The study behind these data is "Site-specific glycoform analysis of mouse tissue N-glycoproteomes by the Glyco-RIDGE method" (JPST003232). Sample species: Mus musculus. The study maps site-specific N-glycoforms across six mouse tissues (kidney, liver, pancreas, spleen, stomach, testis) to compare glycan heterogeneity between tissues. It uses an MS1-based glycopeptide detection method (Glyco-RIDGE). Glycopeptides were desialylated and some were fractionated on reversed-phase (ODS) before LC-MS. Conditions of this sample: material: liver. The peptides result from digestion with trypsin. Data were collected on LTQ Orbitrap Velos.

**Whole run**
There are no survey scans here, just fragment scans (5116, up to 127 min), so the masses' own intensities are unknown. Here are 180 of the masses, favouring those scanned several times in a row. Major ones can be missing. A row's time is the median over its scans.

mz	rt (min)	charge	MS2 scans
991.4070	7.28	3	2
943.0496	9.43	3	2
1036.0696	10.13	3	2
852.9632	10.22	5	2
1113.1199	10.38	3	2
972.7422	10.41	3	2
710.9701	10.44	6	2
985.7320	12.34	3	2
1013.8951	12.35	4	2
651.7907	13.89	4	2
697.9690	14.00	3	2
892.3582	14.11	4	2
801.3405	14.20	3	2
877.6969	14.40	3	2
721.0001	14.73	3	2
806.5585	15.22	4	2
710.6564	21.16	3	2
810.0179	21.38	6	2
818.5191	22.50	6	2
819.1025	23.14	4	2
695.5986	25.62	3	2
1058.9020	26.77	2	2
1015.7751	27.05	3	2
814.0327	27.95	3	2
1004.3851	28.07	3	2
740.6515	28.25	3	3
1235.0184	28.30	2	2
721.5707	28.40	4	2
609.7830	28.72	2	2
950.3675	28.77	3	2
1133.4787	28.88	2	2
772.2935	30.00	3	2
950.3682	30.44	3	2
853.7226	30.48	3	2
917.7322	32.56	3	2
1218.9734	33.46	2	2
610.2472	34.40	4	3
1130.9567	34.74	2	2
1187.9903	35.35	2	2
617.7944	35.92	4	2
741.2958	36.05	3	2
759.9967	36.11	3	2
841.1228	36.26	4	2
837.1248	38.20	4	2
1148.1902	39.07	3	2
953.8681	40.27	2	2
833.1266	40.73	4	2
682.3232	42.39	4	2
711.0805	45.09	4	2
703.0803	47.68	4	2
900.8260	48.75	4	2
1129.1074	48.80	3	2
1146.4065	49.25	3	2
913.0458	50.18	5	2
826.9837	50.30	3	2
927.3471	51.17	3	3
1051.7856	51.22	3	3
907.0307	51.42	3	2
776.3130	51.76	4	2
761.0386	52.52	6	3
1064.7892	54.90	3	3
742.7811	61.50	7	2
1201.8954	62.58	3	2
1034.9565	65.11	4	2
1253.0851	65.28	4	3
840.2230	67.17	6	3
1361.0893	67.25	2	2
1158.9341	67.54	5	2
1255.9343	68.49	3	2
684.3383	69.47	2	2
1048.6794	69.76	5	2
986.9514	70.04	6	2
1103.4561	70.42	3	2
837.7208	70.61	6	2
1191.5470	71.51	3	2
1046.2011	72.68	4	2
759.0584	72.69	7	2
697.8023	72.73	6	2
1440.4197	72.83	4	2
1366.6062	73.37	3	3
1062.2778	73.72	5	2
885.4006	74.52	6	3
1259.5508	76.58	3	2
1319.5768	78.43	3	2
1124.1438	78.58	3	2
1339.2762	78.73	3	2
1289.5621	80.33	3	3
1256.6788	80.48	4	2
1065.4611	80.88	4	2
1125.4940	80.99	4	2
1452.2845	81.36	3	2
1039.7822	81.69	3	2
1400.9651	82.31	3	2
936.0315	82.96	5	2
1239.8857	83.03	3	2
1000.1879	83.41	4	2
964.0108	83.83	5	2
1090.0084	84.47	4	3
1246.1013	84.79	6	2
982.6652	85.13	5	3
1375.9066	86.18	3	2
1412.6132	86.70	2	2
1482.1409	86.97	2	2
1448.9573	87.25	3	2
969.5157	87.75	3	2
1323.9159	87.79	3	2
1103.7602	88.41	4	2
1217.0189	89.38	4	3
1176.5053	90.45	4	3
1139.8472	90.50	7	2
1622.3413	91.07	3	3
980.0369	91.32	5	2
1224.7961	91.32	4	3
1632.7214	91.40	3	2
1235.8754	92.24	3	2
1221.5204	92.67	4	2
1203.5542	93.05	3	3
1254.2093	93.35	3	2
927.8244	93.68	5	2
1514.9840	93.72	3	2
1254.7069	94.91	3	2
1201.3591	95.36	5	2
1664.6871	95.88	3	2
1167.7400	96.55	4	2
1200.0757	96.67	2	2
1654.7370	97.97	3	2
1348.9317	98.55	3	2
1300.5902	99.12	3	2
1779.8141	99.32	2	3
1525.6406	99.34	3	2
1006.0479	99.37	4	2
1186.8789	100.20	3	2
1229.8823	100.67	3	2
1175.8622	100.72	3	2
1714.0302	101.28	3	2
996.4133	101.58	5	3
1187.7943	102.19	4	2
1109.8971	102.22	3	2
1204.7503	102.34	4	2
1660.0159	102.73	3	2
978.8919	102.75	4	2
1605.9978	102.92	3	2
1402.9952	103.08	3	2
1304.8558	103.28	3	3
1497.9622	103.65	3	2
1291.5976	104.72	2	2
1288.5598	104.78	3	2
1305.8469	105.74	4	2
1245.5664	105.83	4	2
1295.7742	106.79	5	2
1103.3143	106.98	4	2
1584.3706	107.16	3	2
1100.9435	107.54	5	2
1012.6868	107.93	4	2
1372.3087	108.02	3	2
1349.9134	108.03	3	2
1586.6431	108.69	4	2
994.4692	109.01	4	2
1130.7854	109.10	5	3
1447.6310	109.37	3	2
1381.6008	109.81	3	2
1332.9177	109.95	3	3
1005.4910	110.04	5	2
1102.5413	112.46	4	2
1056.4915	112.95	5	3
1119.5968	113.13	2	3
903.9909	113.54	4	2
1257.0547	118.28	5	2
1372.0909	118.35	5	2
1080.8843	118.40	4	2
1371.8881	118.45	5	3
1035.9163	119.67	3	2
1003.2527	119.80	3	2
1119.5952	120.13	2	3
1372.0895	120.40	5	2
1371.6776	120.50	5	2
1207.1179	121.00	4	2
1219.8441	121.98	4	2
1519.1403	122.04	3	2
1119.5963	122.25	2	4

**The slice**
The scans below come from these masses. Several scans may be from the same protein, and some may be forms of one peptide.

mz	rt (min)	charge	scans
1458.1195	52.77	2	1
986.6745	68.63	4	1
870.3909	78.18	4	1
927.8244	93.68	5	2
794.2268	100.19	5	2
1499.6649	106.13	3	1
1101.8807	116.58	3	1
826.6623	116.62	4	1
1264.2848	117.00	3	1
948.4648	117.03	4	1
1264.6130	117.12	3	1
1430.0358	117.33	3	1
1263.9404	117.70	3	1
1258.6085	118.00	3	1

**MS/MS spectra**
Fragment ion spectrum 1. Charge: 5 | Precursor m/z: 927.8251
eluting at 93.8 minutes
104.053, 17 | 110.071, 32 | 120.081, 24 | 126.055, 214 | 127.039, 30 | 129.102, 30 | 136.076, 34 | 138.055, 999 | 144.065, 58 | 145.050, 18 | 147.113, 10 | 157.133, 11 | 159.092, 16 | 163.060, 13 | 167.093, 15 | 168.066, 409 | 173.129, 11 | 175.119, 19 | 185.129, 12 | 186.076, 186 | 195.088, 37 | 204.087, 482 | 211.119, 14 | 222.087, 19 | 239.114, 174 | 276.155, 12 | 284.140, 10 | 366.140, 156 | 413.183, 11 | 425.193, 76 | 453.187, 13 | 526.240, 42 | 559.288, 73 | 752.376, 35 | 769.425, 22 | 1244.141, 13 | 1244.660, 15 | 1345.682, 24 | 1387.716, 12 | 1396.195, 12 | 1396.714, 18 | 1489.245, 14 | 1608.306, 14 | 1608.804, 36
Marked peaks: none
Candidates, best first: no reliable match

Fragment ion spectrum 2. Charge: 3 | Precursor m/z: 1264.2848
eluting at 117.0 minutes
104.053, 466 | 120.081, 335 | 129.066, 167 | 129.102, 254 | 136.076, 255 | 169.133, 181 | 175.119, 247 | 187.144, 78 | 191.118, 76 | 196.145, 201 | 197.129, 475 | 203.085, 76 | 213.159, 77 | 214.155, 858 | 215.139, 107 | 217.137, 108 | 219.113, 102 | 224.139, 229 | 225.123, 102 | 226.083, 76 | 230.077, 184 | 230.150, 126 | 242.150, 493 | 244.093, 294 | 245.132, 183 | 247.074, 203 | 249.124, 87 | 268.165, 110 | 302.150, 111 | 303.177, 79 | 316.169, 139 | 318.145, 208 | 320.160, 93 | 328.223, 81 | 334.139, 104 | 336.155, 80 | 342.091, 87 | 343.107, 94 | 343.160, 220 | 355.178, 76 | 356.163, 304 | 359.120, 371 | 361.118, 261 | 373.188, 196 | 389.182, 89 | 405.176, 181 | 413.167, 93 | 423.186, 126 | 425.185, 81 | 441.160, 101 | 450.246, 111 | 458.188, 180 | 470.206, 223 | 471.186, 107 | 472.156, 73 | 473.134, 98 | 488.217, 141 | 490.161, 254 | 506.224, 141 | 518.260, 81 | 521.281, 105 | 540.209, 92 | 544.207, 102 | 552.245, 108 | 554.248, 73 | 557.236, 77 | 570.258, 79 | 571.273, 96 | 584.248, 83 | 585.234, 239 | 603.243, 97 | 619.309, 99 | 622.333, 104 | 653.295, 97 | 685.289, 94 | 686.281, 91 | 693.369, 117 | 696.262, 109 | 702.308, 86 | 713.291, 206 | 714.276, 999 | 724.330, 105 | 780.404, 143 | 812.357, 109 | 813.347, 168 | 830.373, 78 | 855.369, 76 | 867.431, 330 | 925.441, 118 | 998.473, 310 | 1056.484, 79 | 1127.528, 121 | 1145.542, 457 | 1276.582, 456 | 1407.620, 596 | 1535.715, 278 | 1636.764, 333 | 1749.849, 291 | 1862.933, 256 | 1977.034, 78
Marked peaks: 104.053 (immonium M), 120.081 (immonium F), 136.076 (immonium Y), 175.119 (y1), 187.144 (int TI-CO), 191.118 (int AF-CO), 197.129 (int TI-H2O), 203.085 (int MA), 213.159 (int VL), 214.155 (a2), 215.139 (int TI), 217.137 (int LM-CO), 219.113 (int AF), 224.139 (b2-H2O), 225.123 (b2-NH3), 226.083 (int NE-H2O), 230.077 (int DN), 230.150 (int TK), 242.150 (b2), 244.093 (int NE), 245.132 (int LM), 247.074 (int MD), 249.124 (int FT), 302.150 (int AFT-H2O), 303.177 (y2), 316.169 (int LMA), 318.145 (int FTS-H2O), 320.160 (int AFT), 328.223 (int TII), 336.155 (int FTS), 343.160 (int NEV), 355.178 (b3-H2O), 356.163 (b3-NH3), 359.120 (int DNE), 361.118 (int MDN), 373.188 (b3), 423.186 (int TSYA), 450.246 (y3), 458.188 (int DNEV), 470.206 (b4-H2O), 471.186 (b4-NH3), 488.217 (b4), 490.161 (int MDNE), 521.281 (y4), 584.248 (b5-H2O), 585.234 (b5-NH3), 622.333 (y5), 693.369 (y6), 713.291 (b6-H2O), 714.276 (b6-NH3), 780.404 (y7), 812.357 (b7-H2O), 813.347 (b7-NH3), 830.373 (b7), 867.431 (y8), 925.441 (b8-H2O), 998.473 (y9), 1056.484 (b9-H2O), 1127.528 (b10-H2O), 1145.542 (b10), 1276.582 (y11), 1407.620 (y12), 1535.715 (y13), 1636.764 (y14), 1749.849 (y15), 1862.933 (y16)
Candidates, best first: {"QLMDNEVLMAFTSYATIILTKMMFMSSATAFQR": "very high"}

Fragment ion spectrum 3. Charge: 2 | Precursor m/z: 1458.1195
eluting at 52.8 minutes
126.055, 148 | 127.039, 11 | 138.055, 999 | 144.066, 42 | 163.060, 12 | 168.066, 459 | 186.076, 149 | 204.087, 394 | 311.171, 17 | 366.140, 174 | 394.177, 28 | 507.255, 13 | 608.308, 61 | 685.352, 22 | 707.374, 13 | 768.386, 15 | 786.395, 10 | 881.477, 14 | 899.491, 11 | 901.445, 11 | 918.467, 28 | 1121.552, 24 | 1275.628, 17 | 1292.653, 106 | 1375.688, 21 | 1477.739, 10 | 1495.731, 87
Marked peaks: 138.055 (HexNAc fragment), 144.066 (HexNAc fragment), 168.066 (HexNAc-2H2O), 186.076 (HexNAc-H2O), 204.087 (HexNAc), 311.171 (int PNV), 366.140 (HexHexNAc), 394.177 (y3), 507.255 (y4), 608.308 (y5), 685.352 (b7), 707.374 (y6), 768.386 (b8-H2O), 786.395 (b8), 881.477 (b9-H2O), 899.491 (b9), 901.445 (y8-NH3), 918.467 (y8), 1292.653 (Y0), 1495.731 (Y1)
Candidates, best first: {"LSSSPN(HexNAc4Hex5)VTISC(cam)K": "high"}

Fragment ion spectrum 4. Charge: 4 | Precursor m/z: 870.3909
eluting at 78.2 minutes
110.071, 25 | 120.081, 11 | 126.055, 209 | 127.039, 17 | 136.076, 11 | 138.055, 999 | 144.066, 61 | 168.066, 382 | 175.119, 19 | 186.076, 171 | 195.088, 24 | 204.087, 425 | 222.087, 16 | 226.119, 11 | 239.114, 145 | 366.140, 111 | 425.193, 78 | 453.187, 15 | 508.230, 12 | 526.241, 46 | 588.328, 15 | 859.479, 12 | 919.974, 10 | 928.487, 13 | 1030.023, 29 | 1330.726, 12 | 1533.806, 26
Marked peaks: 110.071 (immonium H), 120.081 (immonium F), 136.076 (immonium Y), 138.055 (HexNAc fragment), 144.066 (HexNAc fragment), 168.066 (HexNAc-2H2O), 175.119 (y1), 186.076 (HexNAc-H2O), 204.087 (HexNAc), 239.114 (b2), 366.140 (HexHexNAc), 425.193 (b3), 508.230 (b4-H2O), 526.241 (b4), 588.328 (y4), 859.479 (y7), 928.487 (Y0^2), 1030.023 (Y1^2), 1330.726 (y11)
Candidates, best first: {"THWTPFLN(HexNAc4Hex5)ASIHYIR": "high"}

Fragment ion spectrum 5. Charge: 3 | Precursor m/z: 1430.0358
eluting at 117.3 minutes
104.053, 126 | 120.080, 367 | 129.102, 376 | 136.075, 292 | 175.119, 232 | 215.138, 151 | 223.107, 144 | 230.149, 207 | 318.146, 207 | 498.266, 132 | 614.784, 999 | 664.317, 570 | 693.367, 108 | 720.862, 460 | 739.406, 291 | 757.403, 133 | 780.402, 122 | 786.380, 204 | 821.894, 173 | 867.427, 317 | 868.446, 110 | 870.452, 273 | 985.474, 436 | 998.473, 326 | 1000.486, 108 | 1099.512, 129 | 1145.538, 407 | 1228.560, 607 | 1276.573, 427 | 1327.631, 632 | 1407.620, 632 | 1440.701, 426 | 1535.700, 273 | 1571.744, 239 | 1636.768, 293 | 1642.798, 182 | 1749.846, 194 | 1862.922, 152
Compared with scan 2, this peptide measures about 497.25 Da heavier. The peaks in common include scan 2's y8, y9, y11, y12, y13, y14, y15 and y16. Moved by the same mass: scan 2's b2 to 739.406 (b6 here), b3 to 870.452 (b7 here), b4 to 985.474 (b8 here), b7 to 1327.631 (b11 here), b10 to 1642.798 (b14 here).
Marked peaks: 104.053 (immonium M), 120.080 (immonium F), 136.075 (immonium Y), 175.119 (y1), 215.138 (int TI), 230.149 (int TK), 498.266 (b4), 614.784 (b10^2), 664.317 (b11^2), 693.367 (y6), 720.862 (b12^2), 739.406 (b6), 780.402 (y7), 786.380 (b13^2), 821.894 (b14^2), 867.427 (y8), 870.452 (b7), 985.474 (b8), 998.473 (y9), 1099.512 (b9), 1145.538 (y10), 1228.560 (b10), 1276.573 (y11), 1327.631 (b11), 1407.620 (y12), 1440.701 (b12), 1535.700 (y13), 1571.744 (b13), 1636.768 (y14), 1642.798 (b14), 1749.846 (y15), 1862.922 (y16)
Candidates, best first: {"(ac)-ADLRQLMDNEVLMAFTSYATIILTKMMFMSSATAFQR": "very high"}

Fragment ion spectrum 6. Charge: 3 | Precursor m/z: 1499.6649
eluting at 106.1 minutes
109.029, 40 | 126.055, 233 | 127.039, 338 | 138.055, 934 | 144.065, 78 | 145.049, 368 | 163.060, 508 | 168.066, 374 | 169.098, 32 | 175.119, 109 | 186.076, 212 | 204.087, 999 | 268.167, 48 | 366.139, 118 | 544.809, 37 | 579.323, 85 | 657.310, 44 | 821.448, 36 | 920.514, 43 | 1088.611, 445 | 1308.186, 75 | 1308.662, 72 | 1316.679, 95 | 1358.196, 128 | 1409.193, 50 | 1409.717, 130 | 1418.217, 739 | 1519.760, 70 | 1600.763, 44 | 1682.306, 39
Marked peaks: 138.055 (HexNAc fragment), 144.065 (HexNAc fragment), 168.066 (HexNAc-2H2O), 169.098 (int PA), 175.119 (y1), 186.076 (HexNAc-H2O), 204.087 (HexNAc), 268.167 (int PAV), 366.139 (HexHexNAc), 544.809 (y9^2), 579.323 (y4), 657.310 (b5), 821.448 (y6), 920.514 (y7), 1088.611 (y9), 1316.679 (Y0^2), 1418.217 (Y1^2), 1519.760 (Y2^2)
Candidates, best first: {"RFHSELN(HexNAc2Hex9)ISESMIPAVIEQYLR": "high"}

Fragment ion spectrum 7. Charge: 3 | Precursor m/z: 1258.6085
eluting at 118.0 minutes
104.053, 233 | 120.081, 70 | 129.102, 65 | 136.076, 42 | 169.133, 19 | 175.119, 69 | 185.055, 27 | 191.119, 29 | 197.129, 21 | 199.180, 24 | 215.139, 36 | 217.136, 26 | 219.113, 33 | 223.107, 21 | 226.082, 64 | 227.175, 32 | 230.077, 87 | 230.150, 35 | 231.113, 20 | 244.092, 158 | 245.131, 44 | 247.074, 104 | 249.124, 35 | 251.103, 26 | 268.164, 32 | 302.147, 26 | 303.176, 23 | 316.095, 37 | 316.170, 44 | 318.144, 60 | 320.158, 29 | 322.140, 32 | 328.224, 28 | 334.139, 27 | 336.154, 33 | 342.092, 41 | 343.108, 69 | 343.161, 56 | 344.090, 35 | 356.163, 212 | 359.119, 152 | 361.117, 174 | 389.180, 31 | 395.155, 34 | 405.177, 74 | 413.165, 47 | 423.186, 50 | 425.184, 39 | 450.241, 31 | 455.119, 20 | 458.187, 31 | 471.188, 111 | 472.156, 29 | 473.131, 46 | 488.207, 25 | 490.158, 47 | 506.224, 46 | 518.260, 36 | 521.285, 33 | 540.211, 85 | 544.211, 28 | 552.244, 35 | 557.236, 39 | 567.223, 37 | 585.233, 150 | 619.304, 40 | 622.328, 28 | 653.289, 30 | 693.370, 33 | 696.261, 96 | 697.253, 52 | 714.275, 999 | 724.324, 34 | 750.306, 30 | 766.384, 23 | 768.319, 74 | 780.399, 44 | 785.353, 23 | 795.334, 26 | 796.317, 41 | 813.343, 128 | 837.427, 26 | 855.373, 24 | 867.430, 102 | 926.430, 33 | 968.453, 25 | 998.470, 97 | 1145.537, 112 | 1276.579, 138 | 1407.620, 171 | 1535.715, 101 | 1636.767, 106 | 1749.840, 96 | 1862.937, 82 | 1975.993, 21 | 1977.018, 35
Against scan 2, this peptide measures about 17.03 Da lighter. The peaks in common include scan 2's y8, y9, y11, y12, y13, y14, y15 and y16. Shifted by that mass: that scan's b3 to 356.163, b4 to 471.188, b7 to 813.343.
Marked peaks: 104.053 (immonium M), 120.081 (immonium F), 136.076 (immonium Y), 175.119 (y1), 191.119 (int AF-CO), 197.129 (a2), 199.180 (int II-CO), 215.139 (int TI), 217.136 (int LM-CO), 219.113 (int AF), 223.107 (int SY-CO), 226.082 (int NE-H2O), 227.175 (int II), 230.077 (int DN), 230.150 (int TK), 231.113 (int FT-H2O), 244.092 (int NE), 245.131 (int LM), 247.074 (int MD), 249.124 (int FT), 251.103 (int SY), 302.147 (int AFT-H2O), 303.176 (y2), 316.170 (int LMA), 318.144 (int FTS-H2O), 320.158 (int AFT), 322.140 (int SYA), 328.224 (int TII), 336.154 (int FTS), 343.161 (int NEV), 356.163 (b3), 359.119 (int DNE), 361.117 (int MDN), 423.186 (int TSYA), 450.241 (y3), 458.187 (int DNEV), 471.188 (b4), 490.158 (int MDNE), 521.285 (y4), 557.236 (a5), 567.223 (b5-H2O), 585.233 (b5), 622.328 (y5), 693.370 (y6), 696.261 (b6-H2O), 697.253 (b6-NH3), 714.275 (b6), 780.399 (y7), 785.353 (a7), 795.334 (b7-H2O), 796.317 (b7-NH3), 813.343 (b7), 867.430 (y8), 926.430 (b8), 998.470 (y9), 1145.537 (y10), 1276.579 (y11), 1407.620 (y12), 1535.715 (y13), 1636.767 (y14), 1749.840 (y15), 1862.937 (y16), 1975.993 (y17)
Candidates, best first: {"(pyro)-QLMDNEVLMAFTSYATIILTKMMFMSSATAFQR": "very high"}

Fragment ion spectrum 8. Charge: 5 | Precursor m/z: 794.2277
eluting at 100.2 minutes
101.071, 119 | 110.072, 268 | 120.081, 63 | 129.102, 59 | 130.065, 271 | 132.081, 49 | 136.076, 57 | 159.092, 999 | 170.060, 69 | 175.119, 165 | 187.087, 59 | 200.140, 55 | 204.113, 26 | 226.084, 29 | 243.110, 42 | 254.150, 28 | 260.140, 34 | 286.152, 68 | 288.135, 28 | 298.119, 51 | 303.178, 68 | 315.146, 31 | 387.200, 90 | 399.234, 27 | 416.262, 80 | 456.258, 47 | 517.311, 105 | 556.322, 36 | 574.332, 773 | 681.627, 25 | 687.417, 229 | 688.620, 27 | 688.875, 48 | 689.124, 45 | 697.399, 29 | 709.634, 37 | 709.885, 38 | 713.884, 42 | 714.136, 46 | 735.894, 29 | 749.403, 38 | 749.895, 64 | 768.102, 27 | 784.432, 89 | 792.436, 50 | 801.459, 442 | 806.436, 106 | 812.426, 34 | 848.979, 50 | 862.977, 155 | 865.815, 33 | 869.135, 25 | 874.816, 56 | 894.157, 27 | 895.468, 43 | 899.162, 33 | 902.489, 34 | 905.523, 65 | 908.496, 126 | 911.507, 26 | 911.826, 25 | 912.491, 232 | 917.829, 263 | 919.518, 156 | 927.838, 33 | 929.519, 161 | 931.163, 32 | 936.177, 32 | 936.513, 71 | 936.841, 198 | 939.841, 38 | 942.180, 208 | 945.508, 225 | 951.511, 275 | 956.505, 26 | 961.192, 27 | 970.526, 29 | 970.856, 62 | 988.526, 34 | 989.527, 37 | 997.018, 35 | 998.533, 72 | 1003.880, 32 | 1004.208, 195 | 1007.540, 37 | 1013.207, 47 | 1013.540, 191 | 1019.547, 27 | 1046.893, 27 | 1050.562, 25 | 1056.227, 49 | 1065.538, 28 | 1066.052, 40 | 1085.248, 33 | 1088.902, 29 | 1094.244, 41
Marked peaks: 101.071 (immonium Q), 110.072 (immonium H), 120.081 (immonium F), 159.092 (immonium W), 175.119 (y1), 243.110 (int QN), 260.140 (int TW-CO), 286.152 (y2-NH3), 288.135 (int TW), 303.178 (y2), 315.146 (int WQ), 387.200 (b3), 399.234 (y3-NH3), 416.262 (y3), 456.258 (y8-H2O^2), 517.311 (y4), 556.322 (y5-H2O), 574.332 (y5), 687.417 (y6), 749.895 (b14^2), 784.432 (y7-NH3), 801.459 (y7), 806.436 (b15^2), 862.977 (b16^2), 874.816 (b24^3), 911.507 (y8-H2O), 912.491 (y8-NH3), 917.829 (b25^3), 919.518 (b17^2), 929.519 (y8), 951.511 (b26^3), 997.018 (y17^2), 1013.540 (b27^3), 1056.227 (b28^3), 1065.538 (y18^2), 1094.244 (b29^3)
Candidates, best first: {"ETRPGSGQPVRFSVLLLHGIRFSSETWQNLGTLQR": "very high"}

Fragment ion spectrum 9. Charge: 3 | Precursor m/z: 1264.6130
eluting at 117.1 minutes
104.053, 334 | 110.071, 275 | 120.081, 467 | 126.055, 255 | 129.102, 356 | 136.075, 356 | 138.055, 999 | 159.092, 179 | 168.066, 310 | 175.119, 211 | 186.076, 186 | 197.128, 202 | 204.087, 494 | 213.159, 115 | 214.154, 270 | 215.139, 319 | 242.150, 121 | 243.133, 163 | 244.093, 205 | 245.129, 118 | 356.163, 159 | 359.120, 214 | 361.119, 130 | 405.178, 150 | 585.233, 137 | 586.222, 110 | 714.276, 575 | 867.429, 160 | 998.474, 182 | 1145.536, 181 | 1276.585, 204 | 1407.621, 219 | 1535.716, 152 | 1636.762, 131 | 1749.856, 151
Relative to scan 2, this peptide measures about 0.98 Da heavier. The peaks in common include that scan's y1, y8, y9, y11, y12, y13, y14 and y15.
Marked peaks: 104.053 (immonium M), 120.081 (immonium F), 136.075 (immonium Y), 175.119 (y1), 197.128 (int TI-H2O), 213.159 (int VL), 214.154 (a2), 215.139 (int TI), 242.150 (b2), 245.129 (int LM), 356.163 (b3-NH3), 585.233 (b5-H2O), 586.222 (b5-NH3), 714.276 (b6-H2O), 867.429 (y8), 998.474 (y9), 1145.536 (y10), 1276.585 (y11), 1407.621 (y12), 1535.716 (y13), 1636.762 (y14), 1749.856 (y15)
Candidates, best first: {"QLMDN(deam)EVLMAFTSYATIILTKMMFMSSATAFQR": "moderate", "Q(deam)LMDNEVLMAFTSYATIILTKMMFMSSATAFQR": "very low"}

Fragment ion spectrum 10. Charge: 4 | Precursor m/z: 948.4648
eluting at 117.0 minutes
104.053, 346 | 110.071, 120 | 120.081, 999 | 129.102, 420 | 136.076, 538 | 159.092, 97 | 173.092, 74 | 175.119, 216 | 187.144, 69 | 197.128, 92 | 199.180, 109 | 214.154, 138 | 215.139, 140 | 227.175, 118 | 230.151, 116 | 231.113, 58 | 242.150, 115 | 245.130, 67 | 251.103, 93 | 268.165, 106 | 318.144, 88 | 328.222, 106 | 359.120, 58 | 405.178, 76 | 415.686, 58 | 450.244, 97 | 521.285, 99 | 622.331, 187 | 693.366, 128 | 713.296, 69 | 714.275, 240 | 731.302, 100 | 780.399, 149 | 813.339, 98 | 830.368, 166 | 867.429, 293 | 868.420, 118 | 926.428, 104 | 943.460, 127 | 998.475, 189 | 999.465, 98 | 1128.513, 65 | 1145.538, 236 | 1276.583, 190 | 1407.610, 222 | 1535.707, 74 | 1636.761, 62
The same neutral mass as scan 2, in a different charge state and at about the same time. The peaks in common include that scan's y6, y7, y8, y9, y11, y12, y13 and y14.
Marked peaks: 104.053 (immonium M), 120.081 (immonium F), 136.076 (immonium Y), 173.092 (int AT), 175.119 (y1), 187.144 (int TI-CO), 197.128 (int TI-H2O), 199.180 (int II-CO), 214.154 (a2), 215.139 (int TI), 227.175 (int II), 230.151 (int TK), 242.150 (b2), 245.130 (int LM), 251.103 (int SY), 328.222 (int TII), 359.120 (int DNE), 450.244 (y3), 521.285 (y4), 622.331 (y5), 693.366 (y6), 713.296 (b6-H2O), 714.275 (b6-NH3), 731.302 (b6), 780.399 (y7), 813.339 (b7-NH3), 830.368 (b7), 867.429 (y8), 926.428 (b8-NH3), 943.460 (b8), 998.475 (y9), 1128.513 (b10-NH3), 1145.538 (b10), 1276.583 (y11), 1407.610 (y12), 1535.707 (y13), 1636.761 (y14)
Candidates, best first: {"QLMDNEVLMAFTSYATIILTKMMFMSSATAFQR": "very high"}

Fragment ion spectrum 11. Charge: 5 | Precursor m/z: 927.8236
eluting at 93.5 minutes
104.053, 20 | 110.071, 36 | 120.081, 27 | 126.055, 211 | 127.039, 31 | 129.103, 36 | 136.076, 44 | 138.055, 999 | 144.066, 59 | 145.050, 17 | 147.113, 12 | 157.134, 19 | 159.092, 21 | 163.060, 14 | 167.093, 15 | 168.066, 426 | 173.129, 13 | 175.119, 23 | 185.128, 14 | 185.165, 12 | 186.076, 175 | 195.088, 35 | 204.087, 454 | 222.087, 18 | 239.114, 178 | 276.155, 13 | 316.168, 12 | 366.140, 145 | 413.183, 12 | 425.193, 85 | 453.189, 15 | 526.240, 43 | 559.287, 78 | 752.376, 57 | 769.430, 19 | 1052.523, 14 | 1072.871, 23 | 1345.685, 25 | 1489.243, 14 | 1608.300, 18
Marked peaks: none
Candidates, best first: none found

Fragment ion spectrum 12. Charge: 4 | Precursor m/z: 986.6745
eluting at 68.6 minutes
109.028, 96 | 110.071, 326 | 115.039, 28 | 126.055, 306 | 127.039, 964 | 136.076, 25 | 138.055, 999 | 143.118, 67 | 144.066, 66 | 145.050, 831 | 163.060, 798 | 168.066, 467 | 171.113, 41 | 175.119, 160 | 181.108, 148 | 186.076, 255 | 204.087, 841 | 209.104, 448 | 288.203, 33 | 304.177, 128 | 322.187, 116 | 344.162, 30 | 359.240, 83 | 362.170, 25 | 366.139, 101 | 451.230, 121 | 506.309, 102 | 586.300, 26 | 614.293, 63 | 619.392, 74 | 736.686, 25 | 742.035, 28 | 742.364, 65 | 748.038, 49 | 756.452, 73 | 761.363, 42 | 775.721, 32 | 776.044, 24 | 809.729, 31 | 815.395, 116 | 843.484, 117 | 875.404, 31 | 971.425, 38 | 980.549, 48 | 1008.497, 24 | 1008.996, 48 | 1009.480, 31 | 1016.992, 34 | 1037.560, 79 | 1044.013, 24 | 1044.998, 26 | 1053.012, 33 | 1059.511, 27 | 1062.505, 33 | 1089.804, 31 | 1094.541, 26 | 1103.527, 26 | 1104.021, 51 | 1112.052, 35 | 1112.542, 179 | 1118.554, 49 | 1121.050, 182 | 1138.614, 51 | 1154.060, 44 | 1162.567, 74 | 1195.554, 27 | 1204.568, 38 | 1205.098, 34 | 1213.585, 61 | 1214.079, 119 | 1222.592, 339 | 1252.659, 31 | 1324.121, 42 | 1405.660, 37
Marked peaks: 110.071 (immonium H), 136.076 (immonium Y), 138.055 (HexNAc fragment), 144.066 (HexNAc fragment), 168.066 (HexNAc-2H2O), 175.119 (y1), 181.108 (a2), 186.076 (HexNAc-H2O), 204.087 (HexNAc), 209.104 (b2), 288.203 (y2), 304.177 (b3-H2O), 322.187 (b3), 359.240 (y3), 366.139 (HexHexNAc), 451.230 (b4), 506.309 (y4), 586.300 (a5), 614.293 (b5), 619.392 (y5), 756.452 (y6), 761.363 (b6), 815.395 (Y1^3), 843.484 (y7), 875.404 (b7), 980.549 (y8), 1008.497 (y17-NH3^2), 1008.996 (y17-NH3^2 M+1), 1037.560 (y9), 1044.013 (y18-NH3^2), 1121.050 (Y0^2), 1138.614 (y10), 1222.592 (Y1^2), 1252.659 (y11), 1324.121 (Y2^2)
Candidates, best first: {"HAIEYFNN(HexNAc2Hex8)NTGHSHLFALR": "high"}

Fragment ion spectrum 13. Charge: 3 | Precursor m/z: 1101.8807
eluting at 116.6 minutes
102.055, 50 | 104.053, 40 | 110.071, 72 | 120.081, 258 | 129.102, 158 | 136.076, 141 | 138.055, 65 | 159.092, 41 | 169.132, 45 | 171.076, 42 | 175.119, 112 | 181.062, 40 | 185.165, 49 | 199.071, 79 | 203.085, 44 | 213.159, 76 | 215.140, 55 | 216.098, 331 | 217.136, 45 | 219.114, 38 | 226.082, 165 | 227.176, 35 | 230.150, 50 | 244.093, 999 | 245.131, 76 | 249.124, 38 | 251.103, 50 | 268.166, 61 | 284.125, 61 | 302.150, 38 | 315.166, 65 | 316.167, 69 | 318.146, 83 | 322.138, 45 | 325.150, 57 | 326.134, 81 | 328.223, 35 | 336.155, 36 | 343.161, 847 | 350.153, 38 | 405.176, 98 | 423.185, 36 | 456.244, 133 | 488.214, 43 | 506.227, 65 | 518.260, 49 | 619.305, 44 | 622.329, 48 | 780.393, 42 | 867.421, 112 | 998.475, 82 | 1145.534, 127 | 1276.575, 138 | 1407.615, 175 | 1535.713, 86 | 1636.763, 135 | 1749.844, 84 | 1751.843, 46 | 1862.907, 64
Compared with scan 10, this peptide measures about 487.21 Da lighter. Shared peaks include that scan's y5, y7, y8, y9, y11, y12, y13 and y14. Moved by the same mass: scan 10's b6 to 244.093 (b2 here), b7 to 343.161 (b3 here), b8 to 456.244 (b4 here).
Marked peaks: 102.055 (immonium E), 104.053 (immonium M), 120.081 (immonium F), 136.076 (immonium Y), 175.119 (y1), 185.165 (int VL-CO), 203.085 (int MA), 213.159 (int VL), 215.140 (int TI), 216.098 (a2), 217.136 (int LM-CO), 219.114 (int AF), 226.082 (b2-H2O), 227.176 (int II), 230.150 (int TK), 244.093 (b2), 245.131 (int LM), 249.124 (int FT), 251.103 (int SY), 315.166 (a3), 316.167 (int LMA), 318.146 (int FTS-H2O), 322.138 (int SYA), 325.150 (b3-H2O), 326.134 (b3-NH3), 328.223 (int TII), 336.155 (int FTS), 343.161 (b3), 350.153 (int MAF), 423.185 (int TSYA), 456.244 (b4), 622.329 (y5), 780.393 (y7), 867.421 (y8), 998.475 (y9), 1145.534 (y10), 1276.575 (y11), 1407.615 (y12), 1535.713 (y13), 1636.763 (y14), 1749.844 (y15), 1862.907 (y16)
Candidates, best first: {"NEVLMAFTSYATIILTKMMFMSSATAFQR": "very high"}

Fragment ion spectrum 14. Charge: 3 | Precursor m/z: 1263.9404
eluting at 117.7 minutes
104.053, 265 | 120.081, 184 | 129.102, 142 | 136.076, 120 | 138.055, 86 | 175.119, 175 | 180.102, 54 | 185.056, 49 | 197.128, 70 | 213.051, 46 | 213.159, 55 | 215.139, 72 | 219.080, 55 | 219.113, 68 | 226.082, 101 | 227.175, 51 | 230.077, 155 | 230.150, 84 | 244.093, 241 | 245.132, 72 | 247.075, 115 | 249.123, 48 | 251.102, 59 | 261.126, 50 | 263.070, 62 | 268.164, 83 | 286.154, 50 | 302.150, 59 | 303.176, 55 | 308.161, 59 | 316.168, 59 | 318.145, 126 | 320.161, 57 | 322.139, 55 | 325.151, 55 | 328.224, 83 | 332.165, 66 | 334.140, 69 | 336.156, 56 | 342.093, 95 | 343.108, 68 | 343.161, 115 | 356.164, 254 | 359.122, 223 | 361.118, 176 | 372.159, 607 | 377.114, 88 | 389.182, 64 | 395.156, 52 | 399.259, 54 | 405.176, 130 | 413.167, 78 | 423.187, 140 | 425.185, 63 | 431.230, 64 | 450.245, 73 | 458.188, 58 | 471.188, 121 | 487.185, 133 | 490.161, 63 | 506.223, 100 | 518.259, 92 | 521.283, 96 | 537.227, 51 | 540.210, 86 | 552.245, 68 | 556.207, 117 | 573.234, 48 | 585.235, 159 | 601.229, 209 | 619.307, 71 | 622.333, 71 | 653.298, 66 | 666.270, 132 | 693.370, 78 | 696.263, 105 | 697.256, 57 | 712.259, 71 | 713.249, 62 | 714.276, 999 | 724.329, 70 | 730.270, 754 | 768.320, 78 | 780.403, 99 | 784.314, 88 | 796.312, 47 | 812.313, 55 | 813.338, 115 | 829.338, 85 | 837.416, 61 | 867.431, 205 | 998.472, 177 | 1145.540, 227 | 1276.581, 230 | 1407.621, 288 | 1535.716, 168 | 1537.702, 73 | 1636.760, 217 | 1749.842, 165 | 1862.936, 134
Relative to scan 7, this peptide measures about 16.00 Da heavier. Shared peaks include that scan's y9, y10, y11, y12, y13, y14, y15 and y16. Moved by the same mass: scan 7's b3 to 372.159, b4 to 487.185, b5 to 601.229, b6 to 730.270, b7 to 829.338.
Marked peaks: 104.053 (immonium M), 120.081 (immonium F), 136.076 (immonium Y), 175.119 (y1), 197.128 (a2), 213.159 (int VL), 215.139 (int TI), 219.080 (int MS), 219.113 (int AF), 226.082 (int NE-H2O), 227.175 (int II), 230.077 (int DN), 230.150 (int TK), 244.093 (int NE), 245.132 (int LM), 249.123 (int FT), 251.102 (int SY), 261.126 (int LM(ox)), 263.070 (int M(ox)D), 286.154 (y2-NH3), 302.150 (int AFT-H2O), 303.176 (y2), 308.161 (b3-CH4SO), 316.168 (int LMA), 318.145 (int FTS-H2O), 320.161 (int AFT), 322.139 (int SYA), 325.151 (int NEV-H2O), 328.224 (int TII), 336.156 (int FTS), 343.161 (int NEV), 359.122 (int DNE), 372.159 (b3), 377.114 (int M(ox)DN), 399.259 (int ATII), 423.187 (b4-CH4SO), 450.245 (y3), 458.188 (int DNEV), 487.185 (b4), 521.283 (y4), 537.227 (b5-CH4SO), 573.234 (a5), 601.229 (b5), 622.333 (y5), 666.270 (b6-CH4SO), 693.370 (y6), 712.259 (b6-H2O), 713.249 (b6-NH3), 730.270 (b6), 780.403 (y7), 812.313 (b7-NH3), 829.338 (b7), 867.431 (y8), 998.472 (y9), 1145.540 (y10), 1276.581 (y11), 1407.621 (y12), 1535.716 (y13), 1636.760 (y14), 1749.842 (y15), 1862.936 (y16)
Candidates, best first: {"(pyro)-QLM(ox)DNEVLMAFTSYATIILTKMMFMSSATAFQR": "high", "(pyro)-QLMDNEVLM(ox)AFTSYATIILTKMMFMSSATAFQR": "very low"}
Positional isomers that this scan does not fully resolve.

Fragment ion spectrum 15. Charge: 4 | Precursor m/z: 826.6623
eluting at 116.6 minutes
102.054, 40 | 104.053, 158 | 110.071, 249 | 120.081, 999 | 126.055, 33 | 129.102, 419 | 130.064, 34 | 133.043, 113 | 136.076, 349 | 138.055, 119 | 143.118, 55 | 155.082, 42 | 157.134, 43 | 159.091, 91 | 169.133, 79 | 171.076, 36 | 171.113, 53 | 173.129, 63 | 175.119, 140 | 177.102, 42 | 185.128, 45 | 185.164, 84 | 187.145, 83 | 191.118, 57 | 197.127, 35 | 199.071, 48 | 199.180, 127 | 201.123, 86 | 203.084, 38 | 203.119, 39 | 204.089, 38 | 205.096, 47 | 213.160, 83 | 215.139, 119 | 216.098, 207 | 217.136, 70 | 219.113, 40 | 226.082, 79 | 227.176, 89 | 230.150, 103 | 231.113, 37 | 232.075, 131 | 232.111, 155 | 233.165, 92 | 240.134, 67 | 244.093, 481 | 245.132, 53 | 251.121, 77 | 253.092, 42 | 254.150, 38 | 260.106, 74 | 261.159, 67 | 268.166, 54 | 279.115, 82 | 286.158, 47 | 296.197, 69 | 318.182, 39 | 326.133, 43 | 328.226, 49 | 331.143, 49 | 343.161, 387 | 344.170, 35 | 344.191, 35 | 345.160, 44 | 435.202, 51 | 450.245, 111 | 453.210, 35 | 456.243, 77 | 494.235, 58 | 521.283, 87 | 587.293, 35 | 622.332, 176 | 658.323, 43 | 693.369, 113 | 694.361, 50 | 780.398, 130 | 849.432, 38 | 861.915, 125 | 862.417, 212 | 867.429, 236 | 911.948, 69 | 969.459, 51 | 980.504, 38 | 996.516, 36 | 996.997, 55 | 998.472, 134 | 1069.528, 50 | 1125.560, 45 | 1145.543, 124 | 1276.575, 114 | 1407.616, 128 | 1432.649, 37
Same neutral mass as scan 13, at another charge and at about the same time. Shared peaks include that scan's y1, y5, y7, y8, y9, y10, y11 and y12.
Marked peaks: 102.054 (immonium E), 104.053 (immonium M), 120.081 (immonium F), 136.076 (immonium Y), 175.119 (y1), 185.164 (int VL-CO), 187.145 (int TI-CO), 191.118 (int AF-CO), 197.127 (int TI-H2O), 199.180 (int II-CO), 203.084 (int MA), 213.160 (int VL), 215.139 (int TI), 216.098 (a2), 217.136 (int LM-CO), 219.113 (int AF), 226.082 (b2-H2O), 227.176 (int II), 230.150 (int TK), 244.093 (b2), 245.132 (int LM), 251.121 (int MF-CO), 279.115 (int MF), 326.133 (b3-NH3), 343.161 (b3), 450.245 (y3), 456.243 (b4), 521.283 (y4), 587.293 (b5), 622.332 (y5), 658.323 (b6), 693.369 (y6), 780.398 (y7), 849.432 (y8-H2O), 867.429 (y8), 998.472 (y9), 1145.543 (y10), 1276.575 (y11), 1407.616 (y12)
Candidates, best first: {"NEVLMAFTSYATIILTKMMFMSSATAFQR": "very high"}

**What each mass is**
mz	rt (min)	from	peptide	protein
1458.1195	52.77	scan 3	LSSSPN(HexNAc4Hex5)VTISC(cam)K	Gpld1
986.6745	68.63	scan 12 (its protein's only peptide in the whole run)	HAIEYFNN(HexNAc2Hex8)NTGHSHLFALR	Kng2 (rests on one peptide)
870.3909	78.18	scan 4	THWTPFLN(HexNAc4Hex5)ASIHYIR	Gpld1
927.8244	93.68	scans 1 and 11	unknown	-
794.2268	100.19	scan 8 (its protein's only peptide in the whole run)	ETRPGSGQPVRFSVLLLHGIRFSSETWQNLGTLQR	Abhd14b (rests on one peptide)
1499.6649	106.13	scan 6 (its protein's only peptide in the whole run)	RFHSELN(HexNAc2Hex9)ISESMIPAVIEQYLR	Ces1c (rests on one peptide)
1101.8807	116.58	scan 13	NEVLMAFTSYATIILTKMMFMSSATAFQR	Mgst1
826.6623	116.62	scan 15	NEVLMAFTSYATIILTKMMFMSSATAFQR	Mgst1
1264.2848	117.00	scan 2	QLMDNEVLMAFTSYATIILTKMMFMSSATAFQR	Mgst1
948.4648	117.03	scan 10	QLMDNEVLMAFTSYATIILTKMMFMSSATAFQR	Mgst1
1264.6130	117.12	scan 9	QLMDN(deam)EVLMAFTSYATIILTKMMFMSSATAFQR (uncertain)	Mgst1
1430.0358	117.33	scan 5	(ac)-ADLRQLMDNEVLMAFTSYATIILTKMMFMSSATAFQR	Mgst1
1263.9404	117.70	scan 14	(pyro)-QLM(ox)DNEVLMAFTSYATIILTKMMFMSSATAFQR (site uncertain)	Mgst1
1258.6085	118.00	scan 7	(pyro)-QLMDNEVLMAFTSYATIILTKMMFMSSATAFQR	Mgst1

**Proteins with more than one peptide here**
- Scans 2, 5, 7, 9, 10, 13, 14 and 15: 3 peptides of Microsomal glutathione S-transferase 1 (Mgst1, Q91VS7). These scans cover residues 2-38 of its 155 residues.
- Scans 3 and 4: 2 peptides of Phosphatidylinositol-glycan-specific phospholipase D (Gpld1, O70362). These scans cover residues 87-101 and 491-502 of its 837 residues.